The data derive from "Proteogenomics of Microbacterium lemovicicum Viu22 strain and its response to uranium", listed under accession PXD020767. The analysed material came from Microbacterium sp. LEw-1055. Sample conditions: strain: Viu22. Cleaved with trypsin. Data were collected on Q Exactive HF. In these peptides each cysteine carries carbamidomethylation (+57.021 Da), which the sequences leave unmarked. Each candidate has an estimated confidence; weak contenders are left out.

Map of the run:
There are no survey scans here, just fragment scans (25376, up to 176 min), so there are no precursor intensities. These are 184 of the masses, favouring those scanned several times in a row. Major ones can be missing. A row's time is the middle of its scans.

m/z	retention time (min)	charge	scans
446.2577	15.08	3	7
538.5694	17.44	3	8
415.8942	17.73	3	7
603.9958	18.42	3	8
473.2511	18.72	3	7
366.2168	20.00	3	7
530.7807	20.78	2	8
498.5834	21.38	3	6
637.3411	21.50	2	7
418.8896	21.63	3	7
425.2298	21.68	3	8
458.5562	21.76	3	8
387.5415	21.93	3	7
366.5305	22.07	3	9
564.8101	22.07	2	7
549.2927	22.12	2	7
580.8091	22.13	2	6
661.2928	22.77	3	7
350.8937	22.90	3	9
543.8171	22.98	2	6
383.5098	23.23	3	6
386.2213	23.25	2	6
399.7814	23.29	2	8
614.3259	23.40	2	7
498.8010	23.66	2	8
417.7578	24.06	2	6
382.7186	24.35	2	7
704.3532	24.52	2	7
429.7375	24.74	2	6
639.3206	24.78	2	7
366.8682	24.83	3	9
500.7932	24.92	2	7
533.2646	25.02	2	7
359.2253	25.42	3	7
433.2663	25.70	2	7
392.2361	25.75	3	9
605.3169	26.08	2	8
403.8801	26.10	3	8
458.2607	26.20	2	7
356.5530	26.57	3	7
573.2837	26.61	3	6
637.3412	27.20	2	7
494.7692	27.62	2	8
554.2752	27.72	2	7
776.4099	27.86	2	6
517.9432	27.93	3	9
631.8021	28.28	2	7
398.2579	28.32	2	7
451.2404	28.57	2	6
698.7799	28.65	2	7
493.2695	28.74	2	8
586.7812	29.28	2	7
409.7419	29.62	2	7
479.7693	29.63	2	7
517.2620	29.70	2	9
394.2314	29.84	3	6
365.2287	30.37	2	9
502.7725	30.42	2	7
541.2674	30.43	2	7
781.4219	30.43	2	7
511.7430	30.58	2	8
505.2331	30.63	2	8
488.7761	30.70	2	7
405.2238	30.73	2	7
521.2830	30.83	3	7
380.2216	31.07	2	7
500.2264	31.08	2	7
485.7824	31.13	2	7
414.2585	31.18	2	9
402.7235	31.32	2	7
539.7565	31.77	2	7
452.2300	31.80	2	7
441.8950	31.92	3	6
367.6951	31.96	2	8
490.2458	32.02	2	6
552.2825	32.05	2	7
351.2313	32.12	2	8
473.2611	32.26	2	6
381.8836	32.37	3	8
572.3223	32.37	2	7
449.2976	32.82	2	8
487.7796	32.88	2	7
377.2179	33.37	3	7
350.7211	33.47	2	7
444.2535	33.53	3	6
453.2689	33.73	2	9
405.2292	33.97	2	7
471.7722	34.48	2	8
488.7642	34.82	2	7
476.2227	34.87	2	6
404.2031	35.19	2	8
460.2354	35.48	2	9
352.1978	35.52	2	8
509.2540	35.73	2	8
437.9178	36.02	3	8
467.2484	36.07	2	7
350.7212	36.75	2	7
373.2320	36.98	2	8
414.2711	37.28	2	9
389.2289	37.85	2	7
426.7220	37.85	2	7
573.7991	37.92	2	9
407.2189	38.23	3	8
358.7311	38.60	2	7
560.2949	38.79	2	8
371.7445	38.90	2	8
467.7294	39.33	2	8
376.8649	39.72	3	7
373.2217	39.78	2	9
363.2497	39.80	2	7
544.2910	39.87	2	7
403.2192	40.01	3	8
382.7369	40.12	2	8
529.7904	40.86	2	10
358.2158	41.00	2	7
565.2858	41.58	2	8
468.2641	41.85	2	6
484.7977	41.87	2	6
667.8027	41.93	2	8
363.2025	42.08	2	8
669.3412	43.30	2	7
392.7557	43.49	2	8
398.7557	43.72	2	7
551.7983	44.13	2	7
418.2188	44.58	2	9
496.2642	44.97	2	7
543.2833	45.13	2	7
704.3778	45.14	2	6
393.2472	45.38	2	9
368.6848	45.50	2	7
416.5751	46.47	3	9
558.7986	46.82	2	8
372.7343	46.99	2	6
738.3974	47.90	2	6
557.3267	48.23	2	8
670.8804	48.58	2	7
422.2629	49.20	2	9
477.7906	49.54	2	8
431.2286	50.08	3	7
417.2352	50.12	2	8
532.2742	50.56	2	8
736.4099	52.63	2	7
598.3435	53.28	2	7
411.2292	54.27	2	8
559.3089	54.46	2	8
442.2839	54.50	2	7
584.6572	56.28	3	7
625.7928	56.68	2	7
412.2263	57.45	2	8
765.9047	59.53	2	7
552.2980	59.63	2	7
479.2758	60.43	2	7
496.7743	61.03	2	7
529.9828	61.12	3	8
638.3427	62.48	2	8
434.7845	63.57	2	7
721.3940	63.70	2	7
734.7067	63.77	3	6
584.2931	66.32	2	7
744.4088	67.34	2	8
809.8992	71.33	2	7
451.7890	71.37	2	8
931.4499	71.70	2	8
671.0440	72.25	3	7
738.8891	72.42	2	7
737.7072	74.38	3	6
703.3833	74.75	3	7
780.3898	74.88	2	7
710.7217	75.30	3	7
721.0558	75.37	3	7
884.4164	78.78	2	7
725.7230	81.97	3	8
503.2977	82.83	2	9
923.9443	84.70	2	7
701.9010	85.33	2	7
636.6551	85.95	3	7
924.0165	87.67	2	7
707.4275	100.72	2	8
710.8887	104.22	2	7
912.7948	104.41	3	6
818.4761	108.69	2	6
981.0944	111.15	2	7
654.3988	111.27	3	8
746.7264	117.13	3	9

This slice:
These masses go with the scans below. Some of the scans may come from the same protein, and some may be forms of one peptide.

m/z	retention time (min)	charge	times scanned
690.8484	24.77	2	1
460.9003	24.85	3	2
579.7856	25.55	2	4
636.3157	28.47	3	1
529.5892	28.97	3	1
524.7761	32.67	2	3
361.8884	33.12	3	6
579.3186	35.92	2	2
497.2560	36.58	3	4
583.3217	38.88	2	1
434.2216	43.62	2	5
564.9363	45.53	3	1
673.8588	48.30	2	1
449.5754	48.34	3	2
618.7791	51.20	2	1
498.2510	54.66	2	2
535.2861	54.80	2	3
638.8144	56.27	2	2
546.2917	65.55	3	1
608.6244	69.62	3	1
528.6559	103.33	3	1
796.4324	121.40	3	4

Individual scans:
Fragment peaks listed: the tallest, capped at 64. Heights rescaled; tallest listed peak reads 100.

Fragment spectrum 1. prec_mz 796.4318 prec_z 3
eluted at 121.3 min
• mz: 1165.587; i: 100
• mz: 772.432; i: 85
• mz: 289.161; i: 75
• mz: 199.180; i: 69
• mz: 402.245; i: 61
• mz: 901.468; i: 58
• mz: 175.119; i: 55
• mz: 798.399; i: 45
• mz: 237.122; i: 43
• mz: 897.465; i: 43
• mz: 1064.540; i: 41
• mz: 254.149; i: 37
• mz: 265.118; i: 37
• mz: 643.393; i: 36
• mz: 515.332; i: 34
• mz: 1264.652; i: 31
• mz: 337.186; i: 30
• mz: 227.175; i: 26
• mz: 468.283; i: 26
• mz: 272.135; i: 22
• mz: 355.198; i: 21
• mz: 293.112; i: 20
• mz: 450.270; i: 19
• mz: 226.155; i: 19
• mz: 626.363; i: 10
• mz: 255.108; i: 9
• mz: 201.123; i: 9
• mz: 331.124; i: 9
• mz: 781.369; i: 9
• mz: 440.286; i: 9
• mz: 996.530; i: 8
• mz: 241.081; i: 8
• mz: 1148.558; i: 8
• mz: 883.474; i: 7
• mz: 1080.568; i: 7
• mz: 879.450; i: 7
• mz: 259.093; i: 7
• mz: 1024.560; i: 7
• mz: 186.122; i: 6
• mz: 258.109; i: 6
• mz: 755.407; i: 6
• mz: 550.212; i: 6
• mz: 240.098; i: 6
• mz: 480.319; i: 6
Putative peptide: LLPGVTLSENVVTYEEQILNR (high, 99%)
Peak assignments:
• mz: 1165.587; i: 100; id: y9
• mz: 772.432; i: 85; id: y6
• mz: 289.161; i: 75; id: y2
• mz: 199.180; i: 69; id: a2
• mz: 402.245; i: 61; id: y3
• mz: 901.468; i: 58; id: y7
• mz: 175.119; i: 55; id: y1
• mz: 798.399; i: 45; id: ?
• mz: 237.122; i: 43; id: internal-TY-CO
• mz: 897.465; i: 43; id: ?
• mz: 1064.540; i: 41; id: y8
• mz: 254.149; i: 37; id: internal-PGV
• mz: 265.118; i: 37; id: internal-TY
• mz: 643.393; i: 36; id: y5
• mz: 515.332; i: 34; id: y4
• mz: 1264.652; i: 31; id: y10
• mz: 337.186; i: 30; id: ?
• mz: 227.175; i: 26; id: b2
• mz: 468.283; i: 26; id: internal-PGVTL
• mz: 272.135; i: 22; id: y2-NH3
• mz: 355.198; i: 21; id: internal-PGVT
• mz: 293.112; i: 20; id: internal-YE
• mz: 450.270; i: 19; id: ?
• mz: 226.155; i: 19; id: ?
• mz: 626.363; i: 10; id: y5-NH3
• mz: 255.108; i: 9; id: ?
• mz: 201.123; i: 9; id: internal-VT
• mz: 331.124; i: 9; id: internal-SEN
• mz: 781.369; i: 9; id: ?
• mz: 440.286; i: 9; id: ?
• mz: 996.530; i: 8; id: ?
• mz: 241.081; i: 8; id: internal-EE-H2O
• mz: 1148.558; i: 8; id: y9-NH3
• mz: 883.474; i: 7; id: y7-H2O
• mz: 1080.568; i: 7; id: ?
• mz: 879.450; i: 7; id: ?
• mz: 259.093; i: 7; id: internal-EE
• mz: 1024.560; i: 7; id: b10
• mz: 186.122; i: 6; id: ?
• mz: 258.109; i: 6; id: internal-EQ
• mz: 755.407; i: 6; id: y6-NH3
• mz: 550.212; i: 6; id: internal-YEEQ
• mz: 240.098; i: 6; id: internal-EQ-H2O
• mz: 480.319; i: 6; id: b5

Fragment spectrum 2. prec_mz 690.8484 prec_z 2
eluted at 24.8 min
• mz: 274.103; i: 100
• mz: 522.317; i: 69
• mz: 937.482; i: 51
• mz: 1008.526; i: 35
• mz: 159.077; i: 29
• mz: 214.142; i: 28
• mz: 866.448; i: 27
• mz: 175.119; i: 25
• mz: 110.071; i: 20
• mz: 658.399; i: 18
Putative peptide: SADVAAAASDHPIR (high, 99%)
Peak assignments:
• mz: 274.103; i: 100; id: b3
• mz: 522.317; i: 69; id: y4
• mz: 937.482; i: 51; id: y9
• mz: 1008.526; i: 35; id: y10
• mz: 159.077; i: 29; id: b2
• mz: 214.142; i: 28; id: ?
• mz: 866.448; i: 27; id: y8
• mz: 175.119; i: 25; id: y1
• mz: 110.071; i: 20; id: immonium H
• mz: 658.399; i: 18; id: ?

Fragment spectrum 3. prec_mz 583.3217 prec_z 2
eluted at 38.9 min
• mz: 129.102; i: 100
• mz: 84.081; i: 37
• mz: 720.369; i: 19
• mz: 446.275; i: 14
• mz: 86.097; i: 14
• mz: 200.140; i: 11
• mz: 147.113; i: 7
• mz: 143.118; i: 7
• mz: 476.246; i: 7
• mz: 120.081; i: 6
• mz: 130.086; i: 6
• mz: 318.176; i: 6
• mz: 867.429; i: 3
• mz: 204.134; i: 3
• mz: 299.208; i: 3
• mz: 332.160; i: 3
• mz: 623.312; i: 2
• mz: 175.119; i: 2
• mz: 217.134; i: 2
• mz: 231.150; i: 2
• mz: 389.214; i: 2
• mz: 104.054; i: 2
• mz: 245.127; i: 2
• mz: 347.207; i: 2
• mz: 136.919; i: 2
Putative peptide: VAKFPFSANGK (high, 99%)
Peak assignments:
• mz: 129.102; i: 100; id: y1-H2O
• mz: 84.081; i: 37; id: immonium K-NH3
• mz: 720.369; i: 19; id: y7
• mz: 446.275; i: 14; id: b4
• mz: 86.097; i: 14; id: ?
• mz: 200.140; i: 11; id: ?
• mz: 147.113; i: 7; id: y1
• mz: 143.118; i: 7; id: a2
• mz: 476.246; i: 7; id: y5
• mz: 120.081; i: 6; id: immonium F
• mz: 130.086; i: 6; id: y1-NH3
• mz: 318.176; i: 6; id: y3
• mz: 867.429; i: 3; id: y8
• mz: 204.134; i: 3; id: y2
• mz: 299.208; i: 3; id: b3
• mz: 332.160; i: 3; id: internal-PFS
• mz: 623.312; i: 2; id: y6
• mz: 175.119; i: 2; id: ?
• mz: 217.134; i: 2; id: ?
• mz: 231.150; i: 2; id: ?
• mz: 389.214; i: 2; id: y4
• mz: 104.054; i: 2; id: ?
• mz: 245.127; i: 2; id: ?
• mz: 347.207; i: 2; id: internal-AKF
• mz: 136.919; i: 2; id: ?

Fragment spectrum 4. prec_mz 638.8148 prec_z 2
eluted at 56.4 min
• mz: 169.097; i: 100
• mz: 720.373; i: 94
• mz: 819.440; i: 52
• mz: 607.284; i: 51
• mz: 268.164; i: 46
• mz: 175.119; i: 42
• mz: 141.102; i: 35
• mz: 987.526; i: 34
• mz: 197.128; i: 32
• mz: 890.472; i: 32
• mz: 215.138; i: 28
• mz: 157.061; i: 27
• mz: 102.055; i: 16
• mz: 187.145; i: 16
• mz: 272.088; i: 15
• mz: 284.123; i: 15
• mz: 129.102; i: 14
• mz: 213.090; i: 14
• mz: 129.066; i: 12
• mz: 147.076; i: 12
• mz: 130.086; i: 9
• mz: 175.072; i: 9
Putative peptide: SSDPAVLTEMAR (high, 99%)
Peak assignments:
• mz: 169.097; i: 100; id: internal-PA
• mz: 720.373; i: 94; id: y6
• mz: 819.440; i: 52; id: y7
• mz: 607.284; i: 51; id: y5
• mz: 268.164; i: 46; id: internal-PAV
• mz: 175.119; i: 42; id: y1
• mz: 141.102; i: 35; id: internal-PA-CO
• mz: 987.526; i: 34; id: y9
• mz: 197.128; i: 32; id: internal-LT-H2O
• mz: 890.472; i: 32; id: y8
• mz: 215.138; i: 28; id: internal-LT
• mz: 157.061; i: 27; id: b2-H2O
• mz: 102.055; i: 16; id: immonium E
• mz: 187.145; i: 16; id: internal-LT-CO
• mz: 272.088; i: 15; id: b3-H2O
• mz: 284.123; i: 15; id: internal-DPA
• mz: 129.102; i: 14; id: ?
• mz: 213.090; i: 14; id: ?
• mz: 129.066; i: 12; id: ?
• mz: 147.076; i: 12; id: a2
• mz: 130.086; i: 9; id: ?
• mz: 175.072; i: 9; id: b2

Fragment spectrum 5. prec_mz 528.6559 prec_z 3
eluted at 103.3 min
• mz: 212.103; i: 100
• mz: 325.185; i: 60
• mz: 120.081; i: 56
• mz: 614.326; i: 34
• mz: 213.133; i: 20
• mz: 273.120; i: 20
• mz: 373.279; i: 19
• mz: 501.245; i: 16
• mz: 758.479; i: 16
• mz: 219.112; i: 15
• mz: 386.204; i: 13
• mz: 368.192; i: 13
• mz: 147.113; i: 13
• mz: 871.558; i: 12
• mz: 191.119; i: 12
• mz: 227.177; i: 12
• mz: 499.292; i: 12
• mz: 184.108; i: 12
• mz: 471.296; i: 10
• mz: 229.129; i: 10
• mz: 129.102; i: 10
Putative peptide: FAAPNLVLGNTILLK (high, 99%)
Peak assignments:
• mz: 212.103; i: 100; id: ?
• mz: 325.185; i: 60; id: internal-PNL
• mz: 120.081; i: 56; id: immonium F
• mz: 614.326; i: 34; id: b6
• mz: 213.133; i: 20; id: ?
• mz: 273.120; i: 20; id: internal-GNT
• mz: 373.279; i: 19; id: y3
• mz: 501.245; i: 16; id: b5
• mz: 758.479; i: 16; id: y7
• mz: 219.112; i: 15; id: b2
• mz: 386.204; i: 13; id: internal-LGNT
• mz: 368.192; i: 13; id: ?
• mz: 147.113; i: 13; id: y1
• mz: 871.558; i: 12; id: y8
• mz: 191.119; i: 12; id: a2
• mz: 227.177; i: 12; id: ?
• mz: 499.292; i: 12; id: ?
• mz: 184.108; i: 12; id: ?
• mz: 471.296; i: 10; id: ?
• mz: 229.129; i: 10; id: ?
• mz: 129.102; i: 10; id: y1-H2O

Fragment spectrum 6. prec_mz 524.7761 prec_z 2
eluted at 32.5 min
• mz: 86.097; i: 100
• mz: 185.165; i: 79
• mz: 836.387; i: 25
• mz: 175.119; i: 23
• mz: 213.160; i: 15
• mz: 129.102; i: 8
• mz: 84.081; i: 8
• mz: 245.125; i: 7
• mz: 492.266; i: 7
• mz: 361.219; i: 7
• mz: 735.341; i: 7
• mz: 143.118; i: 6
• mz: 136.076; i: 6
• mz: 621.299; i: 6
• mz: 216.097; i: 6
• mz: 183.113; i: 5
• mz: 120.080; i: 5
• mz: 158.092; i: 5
Putative peptide: LVTNEMVSR (high, 99%)
Peak assignments:
• mz: 86.097; i: 100; id: immonium L/I
• mz: 185.165; i: 79; id: a2
• mz: 836.387; i: 25; id: y7
• mz: 175.119; i: 23; id: y1
• mz: 213.160; i: 15; id: b2
• mz: 129.102; i: 8; id: ?
• mz: 84.081; i: 8; id: ?
• mz: 245.125; i: 7; id: y2-NH3
• mz: 492.266; i: 7; id: y4
• mz: 361.219; i: 7; id: y3
• mz: 735.341; i: 7; id: y6
• mz: 143.118; i: 6; id: ?
• mz: 136.076; i: 6; id: ?
• mz: 621.299; i: 6; id: y5
• mz: 216.097; i: 6; id: internal-TN
• mz: 183.113; i: 5; id: ?
• mz: 120.080; i: 5; id: ?
• mz: 158.092; i: 5; id: y1-NH3

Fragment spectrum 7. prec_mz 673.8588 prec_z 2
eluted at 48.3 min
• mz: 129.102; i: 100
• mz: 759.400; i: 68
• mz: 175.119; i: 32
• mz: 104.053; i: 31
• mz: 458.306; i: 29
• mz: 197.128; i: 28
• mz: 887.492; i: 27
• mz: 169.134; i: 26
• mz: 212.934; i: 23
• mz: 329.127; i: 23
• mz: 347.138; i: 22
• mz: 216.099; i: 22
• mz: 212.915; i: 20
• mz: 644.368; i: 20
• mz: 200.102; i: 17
Putative peptide: QSMLKDADVLAR (high, 99%)
Peak assignments:
• mz: 129.102; i: 100; id: ?
• mz: 759.400; i: 68; id: y7
• mz: 175.119; i: 32; id: y1
• mz: 104.053; i: 31; id: immonium M
• mz: 458.306; i: 29; id: y4
• mz: 197.128; i: 28; id: ?
• mz: 887.492; i: 27; id: y8
• mz: 169.134; i: 26; id: ?
• mz: 212.934; i: 23; id: ?
• mz: 329.127; i: 23; id: b3-H2O
• mz: 347.138; i: 22; id: b3
• mz: 216.099; i: 22; id: b2
• mz: 212.915; i: 20; id: ?
• mz: 644.368; i: 20; id: y6
• mz: 200.102; i: 17; id: ?

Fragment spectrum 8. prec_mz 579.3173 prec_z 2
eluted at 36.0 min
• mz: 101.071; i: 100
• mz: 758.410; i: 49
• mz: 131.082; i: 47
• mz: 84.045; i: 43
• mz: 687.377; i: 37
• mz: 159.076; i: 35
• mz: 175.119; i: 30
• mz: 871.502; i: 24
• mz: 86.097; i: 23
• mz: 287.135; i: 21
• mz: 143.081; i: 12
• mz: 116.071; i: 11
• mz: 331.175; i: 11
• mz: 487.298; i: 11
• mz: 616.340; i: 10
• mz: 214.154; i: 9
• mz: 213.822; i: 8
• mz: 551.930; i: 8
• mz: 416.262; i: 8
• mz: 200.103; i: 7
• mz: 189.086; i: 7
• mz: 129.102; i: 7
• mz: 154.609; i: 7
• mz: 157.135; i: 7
Putative peptide: SAQLAAEAIQR (high, 99%)
Peak assignments:
• mz: 101.071; i: 100; id: immonium Q
• mz: 758.410; i: 49; id: y7
• mz: 131.082; i: 47; id: a2
• mz: 84.045; i: 43; id: immonium E-H2O
• mz: 687.377; i: 37; id: y6
• mz: 159.076; i: 35; id: b2
• mz: 175.119; i: 30; id: y1
• mz: 871.502; i: 24; id: y8
• mz: 86.097; i: 23; id: immonium L/I
• mz: 287.135; i: 21; id: b3
• mz: 143.081; i: 12; id: internal-AA
• mz: 116.071; i: 11; id: ?
• mz: 331.175; i: 11; id: ?
• mz: 487.298; i: 11; id: y4
• mz: 616.340; i: 10; id: y5
• mz: 214.154; i: 9; id: ?
• mz: 213.822; i: 8; id: ?
• mz: 551.930; i: 8; id: ?
• mz: 416.262; i: 8; id: y3
• mz: 200.103; i: 7; id: internal-AQ
• mz: 189.086; i: 7; id: ?
• mz: 129.102; i: 7; id: ?
• mz: 154.609; i: 7; id: ?
• mz: 157.135; i: 7; id: ?

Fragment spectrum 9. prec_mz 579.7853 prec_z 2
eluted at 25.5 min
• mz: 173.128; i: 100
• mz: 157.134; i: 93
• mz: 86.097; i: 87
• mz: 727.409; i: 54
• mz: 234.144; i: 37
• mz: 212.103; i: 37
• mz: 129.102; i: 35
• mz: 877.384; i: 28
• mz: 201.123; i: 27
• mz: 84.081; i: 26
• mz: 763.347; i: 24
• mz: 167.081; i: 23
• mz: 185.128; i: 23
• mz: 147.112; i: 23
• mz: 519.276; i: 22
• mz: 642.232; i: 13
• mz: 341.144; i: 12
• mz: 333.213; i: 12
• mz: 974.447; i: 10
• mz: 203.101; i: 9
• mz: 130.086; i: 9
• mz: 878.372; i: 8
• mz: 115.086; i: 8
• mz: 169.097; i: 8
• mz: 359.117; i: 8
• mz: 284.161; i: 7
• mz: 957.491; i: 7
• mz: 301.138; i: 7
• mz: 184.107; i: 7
Putative peptide: ALPNEDADVSK (high, 99%)
Peak assignments:
• mz: 173.128; i: 100; id: ?
• mz: 157.134; i: 93; id: a2
• mz: 86.097; i: 87; id: immonium L/I
• mz: 727.409; i: 54; id: ?
• mz: 234.144; i: 37; id: y2
• mz: 212.103; i: 37; id: internal-PN
• mz: 129.102; i: 35; id: y1-H2O
• mz: 877.384; i: 28; id: y8
• mz: 201.123; i: 27; id: ?
• mz: 84.081; i: 26; id: immonium K-NH3
• mz: 763.347; i: 24; id: y7
• mz: 167.081; i: 23; id: ?
• mz: 185.128; i: 23; id: b2
• mz: 147.112; i: 23; id: y1
• mz: 519.276; i: 22; id: y5
• mz: 642.232; i: 13; id: internal-PNEDAD
• mz: 341.144; i: 12; id: internal-PNE
• mz: 333.213; i: 12; id: y3
• mz: 974.447; i: 10; id: y9
• mz: 203.101; i: 9; id: ?
• mz: 130.086; i: 9; id: y1-NH3
• mz: 878.372; i: 8; id: ?
• mz: 115.086; i: 8; id: ?
• mz: 169.097; i: 8; id: ?
• mz: 359.117; i: 8; id: internal-NED
• mz: 284.161; i: 7; id: ?
• mz: 957.491; i: 7; id: ?
• mz: 301.138; i: 7; id: ?
• mz: 184.107; i: 7; id: internal-PN-CO

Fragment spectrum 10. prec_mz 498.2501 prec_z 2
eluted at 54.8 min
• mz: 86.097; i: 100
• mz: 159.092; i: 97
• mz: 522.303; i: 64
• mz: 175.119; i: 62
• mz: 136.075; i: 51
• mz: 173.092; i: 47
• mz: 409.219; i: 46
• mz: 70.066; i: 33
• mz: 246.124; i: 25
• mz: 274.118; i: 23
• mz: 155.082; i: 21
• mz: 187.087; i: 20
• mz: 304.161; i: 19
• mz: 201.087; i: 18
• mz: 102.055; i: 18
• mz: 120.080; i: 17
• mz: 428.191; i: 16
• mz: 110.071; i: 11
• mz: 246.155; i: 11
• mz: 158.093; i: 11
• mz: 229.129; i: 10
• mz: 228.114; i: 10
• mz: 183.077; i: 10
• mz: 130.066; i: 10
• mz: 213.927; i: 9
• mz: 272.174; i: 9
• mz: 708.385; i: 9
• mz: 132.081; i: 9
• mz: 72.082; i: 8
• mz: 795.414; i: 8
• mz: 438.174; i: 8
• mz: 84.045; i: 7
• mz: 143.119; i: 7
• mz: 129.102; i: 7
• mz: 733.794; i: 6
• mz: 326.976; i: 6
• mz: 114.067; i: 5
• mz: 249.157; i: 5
Putative peptide: EASWLYAR (high, 99%)
Peak assignments:
• mz: 86.097; i: 100; id: immonium L/I
• mz: 159.092; i: 97; id: immonium W
• mz: 522.303; i: 64; id: y4
• mz: 175.119; i: 62; id: y1
• mz: 136.075; i: 51; id: immonium Y
• mz: 173.092; i: 47; id: a2
• mz: 409.219; i: 46; id: y3
• mz: 70.066; i: 33; id: ?
• mz: 246.124; i: 25; id: internal-SW-CO
• mz: 274.118; i: 23; id: internal-SW
• mz: 155.082; i: 21; id: ?
• mz: 187.087; i: 20; id: ?
• mz: 304.161; i: 19; id: ?
• mz: 201.087; i: 18; id: b2
• mz: 102.055; i: 18; id: a1
• mz: 120.080; i: 17; id: ?
• mz: 428.191; i: 16; id: ?
• mz: 110.071; i: 11; id: ?
• mz: 246.155; i: 11; id: y2
• mz: 158.093; i: 11; id: y1-NH3
• mz: 229.129; i: 10; id: y2-NH3
• mz: 228.114; i: 10; id: ?
• mz: 183.077; i: 10; id: b2-H2O
• mz: 130.066; i: 10; id: ?
• mz: 213.927; i: 9; id: ?
• mz: 272.174; i: 9; id: ?
• mz: 708.385; i: 9; id: y5
• mz: 132.081; i: 9; id: ?
• mz: 72.082; i: 8; id: ?
• mz: 795.414; i: 8; id: y6
• mz: 438.174; i: 8; id: ?
• mz: 84.045; i: 7; id: immonium E-H2O
• mz: 143.119; i: 7; id: ?
• mz: 129.102; i: 7; id: ?
• mz: 733.794; i: 6; id: ?
• mz: 326.976; i: 6; id: ?
• mz: 114.067; i: 5; id: ?
• mz: 249.157; i: 5; id: ?

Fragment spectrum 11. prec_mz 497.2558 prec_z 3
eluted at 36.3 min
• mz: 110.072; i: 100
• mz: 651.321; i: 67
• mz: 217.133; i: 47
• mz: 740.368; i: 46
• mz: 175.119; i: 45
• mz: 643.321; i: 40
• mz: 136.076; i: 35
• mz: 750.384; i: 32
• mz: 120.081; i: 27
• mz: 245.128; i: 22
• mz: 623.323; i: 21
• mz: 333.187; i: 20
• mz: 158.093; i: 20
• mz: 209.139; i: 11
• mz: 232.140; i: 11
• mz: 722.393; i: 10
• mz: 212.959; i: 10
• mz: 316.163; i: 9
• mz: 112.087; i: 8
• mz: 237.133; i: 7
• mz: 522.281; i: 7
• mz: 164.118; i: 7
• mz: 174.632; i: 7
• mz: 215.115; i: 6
Putative peptide: HVREEVPFYTGR (high, 99%)
Peak assignments:
• mz: 110.072; i: 100; id: immonium H
• mz: 651.321; i: 67; id: b5
• mz: 217.133; i: 47; id: internal-PF-CO
• mz: 740.368; i: 46; id: y6
• mz: 175.119; i: 45; id: y1
• mz: 643.321; i: 40; id: y5
• mz: 136.076; i: 35; id: immonium Y
• mz: 750.384; i: 32; id: b6
• mz: 120.081; i: 27; id: immonium F
• mz: 245.128; i: 22; id: internal-PF
• mz: 623.323; i: 21; id: a5
• mz: 333.187; i: 20; id: y3
• mz: 158.093; i: 20; id: y1-NH3
• mz: 209.139; i: 11; id: a2
• mz: 232.140; i: 11; id: y2
• mz: 722.393; i: 10; id: a6
• mz: 212.959; i: 10; id: ?
• mz: 316.163; i: 9; id: y3-NH3
• mz: 112.087; i: 8; id: immonium R-NH3
• mz: 237.133; i: 7; id: b2
• mz: 522.281; i: 7; id: b4
• mz: 164.118; i: 7; id: ?
• mz: 174.632; i: 7; id: ?
• mz: 215.115; i: 6; id: y2-NH3

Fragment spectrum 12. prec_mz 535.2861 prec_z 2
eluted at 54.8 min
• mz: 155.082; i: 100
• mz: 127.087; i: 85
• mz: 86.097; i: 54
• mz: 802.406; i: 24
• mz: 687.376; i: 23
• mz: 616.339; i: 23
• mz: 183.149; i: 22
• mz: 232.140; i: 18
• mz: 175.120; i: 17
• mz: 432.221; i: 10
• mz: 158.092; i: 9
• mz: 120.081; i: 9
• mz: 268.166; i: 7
Putative peptide: GPIDAALAEGR (high, 99%)
Peak assignments:
• mz: 155.082; i: 100; id: b2
• mz: 127.087; i: 85; id: a2
• mz: 86.097; i: 54; id: immonium L/I
• mz: 802.406; i: 24; id: y8
• mz: 687.376; i: 23; id: y7
• mz: 616.339; i: 23; id: y6
• mz: 183.149; i: 22; id: ?
• mz: 232.140; i: 18; id: y2
• mz: 175.120; i: 17; id: y1
• mz: 432.221; i: 10; id: y4
• mz: 158.092; i: 9; id: y1-NH3
• mz: 120.081; i: 9; id: ?
• mz: 268.166; i: 7; id: b3

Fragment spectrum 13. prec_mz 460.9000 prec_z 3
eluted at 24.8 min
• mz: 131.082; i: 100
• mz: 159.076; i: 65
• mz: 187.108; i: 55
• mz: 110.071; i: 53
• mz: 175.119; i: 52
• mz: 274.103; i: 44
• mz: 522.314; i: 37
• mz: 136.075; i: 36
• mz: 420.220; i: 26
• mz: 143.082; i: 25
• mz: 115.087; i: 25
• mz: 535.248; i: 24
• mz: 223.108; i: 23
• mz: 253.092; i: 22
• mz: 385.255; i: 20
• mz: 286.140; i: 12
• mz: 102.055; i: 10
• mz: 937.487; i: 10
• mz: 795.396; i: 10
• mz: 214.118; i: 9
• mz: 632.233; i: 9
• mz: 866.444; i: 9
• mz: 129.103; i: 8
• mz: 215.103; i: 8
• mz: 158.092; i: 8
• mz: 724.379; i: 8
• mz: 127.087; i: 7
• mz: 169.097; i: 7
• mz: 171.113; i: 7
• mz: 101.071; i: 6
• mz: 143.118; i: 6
Same neutral mass as scan 2, in a different charge state and at about the same time. Shared peaks include that scan's b2, b3, y1, y4, y8 and y9.
Putative peptide: SADVAAAASDHPIR (high, 99%)
Peak assignments:
• mz: 131.082; i: 100; id: a2
• mz: 159.076; i: 65; id: b2
• mz: 187.108; i: 55; id: internal-DV-CO
• mz: 110.071; i: 53; id: immonium H
• mz: 175.119; i: 52; id: y1
• mz: 274.103; i: 44; id: b3
• mz: 522.314; i: 37; id: y4
• mz: 136.075; i: 36; id: ?
• mz: 420.220; i: 26; id: ?
• mz: 143.082; i: 25; id: internal-AA
• mz: 115.087; i: 25; id: internal-AA-CO
• mz: 535.248; i: 24; id: ?
• mz: 223.108; i: 23; id: ?
• mz: 253.092; i: 22; id: internal-DH
• mz: 385.255; i: 20; id: y3
• mz: 286.140; i: 12; id: internal-ADV
• mz: 102.055; i: 10; id: ?
• mz: 937.487; i: 10; id: y9
• mz: 795.396; i: 10; id: ?
• mz: 214.118; i: 9; id: internal-AAA
• mz: 632.233; i: 9; id: ?
• mz: 866.444; i: 9; id: y8
• mz: 129.103; i: 8; id: ?
• mz: 215.103; i: 8; id: internal-DV
• mz: 158.092; i: 8; id: y1-NH3
• mz: 724.379; i: 8; id: y6
• mz: 127.087; i: 7; id: ?
• mz: 169.097; i: 7; id: ?
• mz: 171.113; i: 7; id: internal-VA
• mz: 101.071; i: 6; id: ?
• mz: 143.118; i: 6; id: internal-VA-CO

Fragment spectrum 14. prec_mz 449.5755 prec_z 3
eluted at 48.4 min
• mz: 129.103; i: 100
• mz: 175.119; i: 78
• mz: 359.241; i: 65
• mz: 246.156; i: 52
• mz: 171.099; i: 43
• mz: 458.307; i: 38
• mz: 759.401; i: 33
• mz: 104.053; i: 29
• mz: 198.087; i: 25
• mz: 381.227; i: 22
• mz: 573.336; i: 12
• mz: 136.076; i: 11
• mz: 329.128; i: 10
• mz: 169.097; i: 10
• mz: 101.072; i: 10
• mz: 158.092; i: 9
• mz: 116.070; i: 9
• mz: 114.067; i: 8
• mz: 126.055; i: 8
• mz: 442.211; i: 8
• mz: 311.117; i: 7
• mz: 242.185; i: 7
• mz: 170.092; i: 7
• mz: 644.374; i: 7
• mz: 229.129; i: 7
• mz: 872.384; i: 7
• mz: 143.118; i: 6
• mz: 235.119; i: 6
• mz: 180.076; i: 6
Same neutral mass as scan 7, at another charge and at about the same time. Recurring here: scan 7's y1, y4, y6 and y7.
Putative peptide: QSMLKDADVLAR (high, 99%)
Peak assignments:
• mz: 129.103; i: 100; id: ?
• mz: 175.119; i: 78; id: y1
• mz: 359.241; i: 65; id: y3
• mz: 246.156; i: 52; id: y2
• mz: 171.099; i: 43; id: ?
• mz: 458.307; i: 38; id: y4
• mz: 759.401; i: 33; id: y7
• mz: 104.053; i: 29; id: immonium M
• mz: 198.087; i: 25; id: b2-H2O
• mz: 381.227; i: 22; id: ?
• mz: 573.336; i: 12; id: y5
• mz: 136.076; i: 11; id: ?
• mz: 329.128; i: 10; id: b3-H2O
• mz: 169.097; i: 10; id: ?
• mz: 101.072; i: 10; id: a1
• mz: 158.092; i: 9; id: y1-NH3
• mz: 116.070; i: 9; id: ?
• mz: 114.067; i: 8; id: ?
• mz: 126.055; i: 8; id: ?
• mz: 442.211; i: 8; id: b4-H2O
• mz: 311.117; i: 7; id: ?
• mz: 242.185; i: 7; id: internal-LK
• mz: 170.092; i: 7; id: ?
• mz: 644.374; i: 7; id: y6
• mz: 229.129; i: 7; id: y2-NH3
• mz: 872.384; i: 7; id: b8-NH3
• mz: 143.118; i: 6; id: ?
• mz: 235.119; i: 6; id: ?
• mz: 180.076; i: 6; id: ?

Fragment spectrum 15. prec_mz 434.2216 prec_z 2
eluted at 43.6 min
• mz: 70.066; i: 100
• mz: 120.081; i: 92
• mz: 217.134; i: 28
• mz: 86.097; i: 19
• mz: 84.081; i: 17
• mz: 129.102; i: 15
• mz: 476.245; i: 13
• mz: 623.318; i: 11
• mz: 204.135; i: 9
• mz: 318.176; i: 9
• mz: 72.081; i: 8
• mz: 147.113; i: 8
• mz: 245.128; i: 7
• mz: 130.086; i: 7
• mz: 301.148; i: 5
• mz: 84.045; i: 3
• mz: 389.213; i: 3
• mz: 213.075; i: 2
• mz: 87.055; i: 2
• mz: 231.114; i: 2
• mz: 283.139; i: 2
Against scan 3, this peptide measures about 298.20 Da lighter. Shared peaks include that scan's y1, y2, y3, y4, y5 and y6.
Putative peptide: FPFSANGK (high, 99%)
Peak assignments:
• mz: 70.066; i: 100; id: immonium P
• mz: 120.081; i: 92; id: immonium F
• mz: 217.134; i: 28; id: a2
• mz: 86.097; i: 19; id: ?
• mz: 84.081; i: 17; id: immonium K-NH3
• mz: 129.102; i: 15; id: y1-H2O
• mz: 476.245; i: 13; id: y5
• mz: 623.318; i: 11; id: y6
• mz: 204.135; i: 9; id: y2
• mz: 318.176; i: 9; id: y3
• mz: 72.081; i: 8; id: ?
• mz: 147.113; i: 8; id: y1
• mz: 245.128; i: 7; id: b2
• mz: 130.086; i: 7; id: y1-NH3
• mz: 301.148; i: 5; id: y3-NH3
• mz: 84.045; i: 3; id: ?
• mz: 389.213; i: 3; id: y4
• mz: 213.075; i: 2; id: ?
• mz: 87.055; i: 2; id: immonium N
• mz: 231.114; i: 2; id: ?
• mz: 283.139; i: 2; id: ?

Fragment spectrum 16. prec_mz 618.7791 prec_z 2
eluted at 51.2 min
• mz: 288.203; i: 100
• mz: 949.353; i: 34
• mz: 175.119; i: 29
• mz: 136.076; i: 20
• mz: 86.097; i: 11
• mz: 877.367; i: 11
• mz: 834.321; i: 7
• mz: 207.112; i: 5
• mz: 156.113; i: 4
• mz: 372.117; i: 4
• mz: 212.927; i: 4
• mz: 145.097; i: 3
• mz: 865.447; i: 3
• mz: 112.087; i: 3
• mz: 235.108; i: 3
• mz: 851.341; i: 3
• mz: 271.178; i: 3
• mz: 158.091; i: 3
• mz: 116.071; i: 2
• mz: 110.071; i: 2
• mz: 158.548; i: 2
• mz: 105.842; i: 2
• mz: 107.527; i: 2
Putative peptide: YADYVAEDIR, carrying a sodium ion in place of a proton (+21.982 Da) at an undetermined site (fairly high, 90%)
Peak assignments:
• mz: 288.203; i: 100; id: y2
• mz: 949.353; i: 34; id: b8
• mz: 175.119; i: 29; id: y1
• mz: 136.076; i: 20; id: immonium Y
• mz: 86.097; i: 11; id: immonium L/I
• mz: 877.367; i: 11; id: ?
• mz: 834.321; i: 7; id: b7
• mz: 207.112; i: 5; id: a2
• mz: 156.113; i: 4; id: ?
• mz: 372.117; i: 4; id: b3
• mz: 212.927; i: 4; id: ?
• mz: 145.097; i: 3; id: ?
• mz: 865.447; i: 3; id: y7
• mz: 112.087; i: 3; id: immonium R-NH3
• mz: 235.108; i: 3; id: b2
• mz: 851.341; i: 3; id: ?
• mz: 271.178; i: 3; id: y2-NH3
• mz: 158.091; i: 3; id: y1-NH3
• mz: 116.071; i: 2; id: ?
• mz: 110.071; i: 2; id: ?
• mz: 158.548; i: 2; id: ?
• mz: 105.842; i: 2; id: ?
• mz: 107.527; i: 2; id: ?

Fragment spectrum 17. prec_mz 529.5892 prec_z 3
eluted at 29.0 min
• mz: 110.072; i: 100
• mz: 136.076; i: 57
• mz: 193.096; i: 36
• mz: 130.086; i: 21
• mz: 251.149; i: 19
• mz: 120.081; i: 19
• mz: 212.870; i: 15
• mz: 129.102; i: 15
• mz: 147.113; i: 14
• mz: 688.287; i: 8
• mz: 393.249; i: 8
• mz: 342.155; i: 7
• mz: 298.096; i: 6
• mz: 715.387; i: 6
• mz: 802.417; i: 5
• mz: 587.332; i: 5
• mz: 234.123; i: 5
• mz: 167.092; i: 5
Putative peptide: GYLHCGPSGAGHFVK (fairly high, 90%)
Peak assignments:
• mz: 110.072; i: 100; id: immonium H
• mz: 136.076; i: 57; id: immonium Y
• mz: 193.096; i: 36; id: a2
• mz: 130.086; i: 21; id: y1-NH3
• mz: 251.149; i: 19; id: internal-LH
• mz: 120.081; i: 19; id: immonium F
• mz: 212.870; i: 15; id: ?
• mz: 129.102; i: 15; id: y1-H2O
• mz: 147.113; i: 14; id: y1
• mz: 688.287; i: 8; id: b6
• mz: 393.249; i: 8; id: y3
• mz: 342.155; i: 7; id: internal-GHF
• mz: 298.096; i: 6; id: internal-HC
• mz: 715.387; i: 6; id: y7
• mz: 802.417; i: 5; id: y8
• mz: 587.332; i: 5; id: y5
• mz: 234.123; i: 5; id: ?
• mz: 167.092; i: 5; id: ?

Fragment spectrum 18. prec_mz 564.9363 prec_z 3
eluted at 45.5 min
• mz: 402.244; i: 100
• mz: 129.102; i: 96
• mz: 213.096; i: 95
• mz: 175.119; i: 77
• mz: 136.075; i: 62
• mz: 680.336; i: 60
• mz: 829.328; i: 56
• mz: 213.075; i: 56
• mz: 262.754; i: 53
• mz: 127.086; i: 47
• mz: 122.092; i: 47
Putative peptide: NRDAADADALYDAGVR (fairly high, 90%)
Peak assignments:
• mz: 402.244; i: 100; id: y4
• mz: 129.102; i: 96; id: ?
• mz: 213.096; i: 95; id: ?
• mz: 175.119; i: 77; id: y1
• mz: 136.075; i: 62; id: immonium Y
• mz: 680.336; i: 60; id: y6
• mz: 829.328; i: 56; id: b8
• mz: 213.075; i: 56; id: ?
• mz: 262.754; i: 53; id: ?
• mz: 127.086; i: 47; id: ?
• mz: 122.092; i: 47; id: ?

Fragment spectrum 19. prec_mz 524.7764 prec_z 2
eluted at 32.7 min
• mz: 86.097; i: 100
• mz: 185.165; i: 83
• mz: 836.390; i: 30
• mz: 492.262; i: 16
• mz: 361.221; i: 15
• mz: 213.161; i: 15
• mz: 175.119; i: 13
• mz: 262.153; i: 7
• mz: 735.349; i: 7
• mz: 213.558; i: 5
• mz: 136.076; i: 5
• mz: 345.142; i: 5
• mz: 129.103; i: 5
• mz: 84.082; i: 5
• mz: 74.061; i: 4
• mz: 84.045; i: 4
The same precursor as scan 6 and at about the same time. Recurring here: scan 6's b2, y1, y3, y4, y6 and y7.
Putative peptide: LVTNEMVSR (high, 99%)
Peak assignments:
• mz: 86.097; i: 100; id: immonium L/I
• mz: 185.165; i: 83; id: a2
• mz: 836.390; i: 30; id: y7
• mz: 492.262; i: 16; id: y4
• mz: 361.221; i: 15; id: y3
• mz: 213.161; i: 15; id: b2
• mz: 175.119; i: 13; id: y1
• mz: 262.153; i: 7; id: y2
• mz: 735.349; i: 7; id: y6
• mz: 213.558; i: 5; id: ?
• mz: 136.076; i: 5; id: ?
• mz: 345.142; i: 5; id: internal-TNE
• mz: 129.103; i: 5; id: ?
• mz: 84.082; i: 5; id: ?
• mz: 74.061; i: 4; id: immonium T
• mz: 84.045; i: 4; id: immonium E-H2O

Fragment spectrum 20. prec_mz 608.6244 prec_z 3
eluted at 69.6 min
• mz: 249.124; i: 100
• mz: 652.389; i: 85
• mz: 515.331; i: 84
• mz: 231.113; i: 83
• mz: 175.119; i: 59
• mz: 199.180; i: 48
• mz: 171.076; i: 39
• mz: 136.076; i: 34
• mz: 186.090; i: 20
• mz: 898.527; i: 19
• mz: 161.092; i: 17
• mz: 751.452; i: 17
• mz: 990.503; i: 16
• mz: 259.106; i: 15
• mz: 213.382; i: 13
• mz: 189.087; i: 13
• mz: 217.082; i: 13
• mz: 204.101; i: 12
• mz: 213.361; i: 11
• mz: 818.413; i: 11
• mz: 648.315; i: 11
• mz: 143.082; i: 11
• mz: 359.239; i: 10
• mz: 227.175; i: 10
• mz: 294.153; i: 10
Putative peptide: EFSTDDSGSFVHGVLAR (fairly high, 90%)
Peak assignments:
• mz: 249.124; i: 100; id: a2
• mz: 652.389; i: 85; id: y6
• mz: 515.331; i: 84; id: y5
• mz: 231.113; i: 83; id: ?
• mz: 175.119; i: 59; id: y1
• mz: 199.180; i: 48; id: ?
• mz: 171.076; i: 39; id: internal-ST-H2O
• mz: 136.076; i: 34; id: ?
• mz: 186.090; i: 20; id: ?
• mz: 898.527; i: 19; id: y8
• mz: 161.092; i: 17; id: internal-ST-CO
• mz: 751.452; i: 17; id: y7
• mz: 990.503; i: 16; id: ?
• mz: 259.106; i: 15; id: b2-H2O
• mz: 213.382; i: 13; id: ?
• mz: 189.087; i: 13; id: internal-ST
• mz: 217.082; i: 13; id: internal-TD
• mz: 204.101; i: 12; id: ?
• mz: 213.361; i: 11; id: ?
• mz: 818.413; i: 11; id: ?
• mz: 648.315; i: 11; id: ?
• mz: 143.082; i: 11; id: ?
• mz: 359.239; i: 10; id: y3
• mz: 227.175; i: 10; id: ?
• mz: 294.153; i: 10; id: ?

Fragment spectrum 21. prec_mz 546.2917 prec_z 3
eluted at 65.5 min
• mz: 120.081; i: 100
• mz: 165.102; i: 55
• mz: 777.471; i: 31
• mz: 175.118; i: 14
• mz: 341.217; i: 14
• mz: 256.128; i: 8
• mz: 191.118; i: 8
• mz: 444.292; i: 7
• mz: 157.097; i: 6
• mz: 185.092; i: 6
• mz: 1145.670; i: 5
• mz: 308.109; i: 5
Putative peptide: FCPSPTGLPHVGLVR (fairly high, 90%)
Peak assignments:
• mz: 120.081; i: 100; id: immonium F
• mz: 165.102; i: 55; id: ?
• mz: 777.471; i: 31; id: y7
• mz: 175.118; i: 14; id: y1
• mz: 341.217; i: 14; id: ?
• mz: 256.128; i: 8; id: internal-PTG
• mz: 191.118; i: 8; id: ?
• mz: 444.292; i: 7; id: y4
• mz: 157.097; i: 6; id: internal-VG
• mz: 185.092; i: 6; id: internal-PS
• mz: 1145.670; i: 5; id: y11
• mz: 308.109; i: 5; id: b2

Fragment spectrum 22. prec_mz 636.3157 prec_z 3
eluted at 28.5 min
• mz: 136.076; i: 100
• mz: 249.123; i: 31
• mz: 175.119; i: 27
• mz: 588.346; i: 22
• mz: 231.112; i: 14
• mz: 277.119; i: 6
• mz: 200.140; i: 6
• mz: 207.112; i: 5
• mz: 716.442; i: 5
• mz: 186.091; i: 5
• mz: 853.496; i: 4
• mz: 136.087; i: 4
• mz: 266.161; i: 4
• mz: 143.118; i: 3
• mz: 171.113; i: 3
Putative peptide: EFYAGLDEEHKGVKER (fairly high, 90%)
Peak assignments:
• mz: 136.076; i: 100; id: immonium Y
• mz: 249.123; i: 31; id: a2
• mz: 175.119; i: 27; id: y1
• mz: 588.346; i: 22; id: y5
• mz: 231.112; i: 14; id: ?
• mz: 277.119; i: 6; id: b2
• mz: 200.140; i: 6; id: ?
• mz: 207.112; i: 5; id: ?
• mz: 716.442; i: 5; id: y6
• mz: 186.091; i: 5; id: ?
• mz: 853.496; i: 4; id: y7
• mz: 136.087; i: 4; id: ?
• mz: 266.161; i: 4; id: internal-HK
• mz: 143.118; i: 3; id: internal-GL-CO
• mz: 171.113; i: 3; id: internal-GL

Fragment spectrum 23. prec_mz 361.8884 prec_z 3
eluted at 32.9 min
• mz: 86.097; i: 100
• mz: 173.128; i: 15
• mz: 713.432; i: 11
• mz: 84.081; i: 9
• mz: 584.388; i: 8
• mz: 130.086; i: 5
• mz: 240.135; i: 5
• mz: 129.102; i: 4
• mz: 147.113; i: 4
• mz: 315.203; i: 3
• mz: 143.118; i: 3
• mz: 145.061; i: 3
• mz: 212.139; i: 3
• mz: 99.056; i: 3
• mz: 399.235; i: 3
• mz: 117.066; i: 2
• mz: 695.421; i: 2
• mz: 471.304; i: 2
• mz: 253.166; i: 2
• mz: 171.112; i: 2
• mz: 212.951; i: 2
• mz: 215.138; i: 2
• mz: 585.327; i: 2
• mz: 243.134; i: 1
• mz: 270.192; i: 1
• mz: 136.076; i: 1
Putative peptide: LGSIELRPAK (high, 99%)
Peak assignments:
• mz: 86.097; i: 100; id: immonium L/I
• mz: 173.128; i: 15; id: ?
• mz: 713.432; i: 11; id: y6
• mz: 84.081; i: 9; id: immonium K-NH3
• mz: 584.388; i: 8; id: y5
• mz: 130.086; i: 5; id: y1-NH3
• mz: 240.135; i: 5; id: b3-H2O
• mz: 129.102; i: 4; id: y1-H2O
• mz: 147.113; i: 4; id: y1
• mz: 315.203; i: 3; id: y3
• mz: 143.118; i: 3; id: a2
• mz: 145.061; i: 3; id: internal-GS
• mz: 212.139; i: 3; id: ?
• mz: 99.056; i: 3; id: ?
• mz: 399.235; i: 3; id: internal-ELR
• mz: 117.066; i: 2; id: internal-GS-CO
• mz: 695.421; i: 2; id: y6-H2O
• mz: 471.304; i: 2; id: y4
• mz: 253.166; i: 2; id: ?
• mz: 171.112; i: 2; id: b2
• mz: 212.951; i: 2; id: ?
• mz: 215.138; i: 2; id: internal-IE-CO
• mz: 585.327; i: 2; id: ?
• mz: 243.134; i: 1; id: internal-IE
• mz: 270.192; i: 1; id: internal-LR
• mz: 136.076; i: 1; id: ?

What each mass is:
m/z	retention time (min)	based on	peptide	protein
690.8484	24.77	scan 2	SADVAAAASDHPIR	-
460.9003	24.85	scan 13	SADVAAAASDHPIR	-
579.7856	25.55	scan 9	ALPNEDADVSK	a variant or close relative of Dihydrolipoyl dehydrogenase (A0A147F9Q8)
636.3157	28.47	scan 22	EFYAGLDEEHKGVKER	-
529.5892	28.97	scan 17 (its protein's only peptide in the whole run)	GYLHCGPSGAGHFVK	6-phosphogluconate dehydrogenase (A0A147FBK7) (rests on one peptide)
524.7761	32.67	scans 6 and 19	LVTNEMVSR	-
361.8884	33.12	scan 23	LGSIELRPAK	-
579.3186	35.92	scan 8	SAQLAAEAIQR	-
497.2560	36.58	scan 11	HVREEVPFYTGR	chdC
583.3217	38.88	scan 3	VAKFPFSANGK	Dihydrolipoyl dehydrogenase (A0A147F9Q8)
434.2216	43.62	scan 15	FPFSANGK	Dihydrolipoyl dehydrogenase (A0A147F9Q8)
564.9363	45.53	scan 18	NRDAADADALYDAGVR	-
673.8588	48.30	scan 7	QSMLKDADVLAR	-
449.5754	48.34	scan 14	QSMLKDADVLAR	-
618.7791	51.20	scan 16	YADYVAEDIR, carrying a sodium ion in place of a proton (+21.982 Da) at an undetermined site	-
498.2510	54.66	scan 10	EASWLYAR	nusB
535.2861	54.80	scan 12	GPIDAALAEGR	-
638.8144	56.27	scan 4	SSDPAVLTEMAR	-
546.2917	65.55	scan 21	FCPSPTGLPHVGLVR	-
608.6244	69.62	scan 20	EFSTDDSGSFVHGVLAR	nusB
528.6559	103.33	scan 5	FAAPNLVLGNTILLK	-
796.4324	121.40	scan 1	LLPGVTLSENVVTYEEQILNR	Dihydrolipoyl dehydrogenase (A0A147F9Q8)

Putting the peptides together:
- Scans 1, 3, 9 and 15: 4 peptides of Dihydrolipoyl dehydrogenase (RSA3_05785, A0A147F9Q8, Microbacterium testaceum) or of its close relatives.
- Scans 10 and 20: 2 peptides of Transcription antitermination protein NusB (nusB, A0A4Y3QLV5, Microbacterium testaceum). These scans cover residues 43-50 and 115-131 of its 136 residues.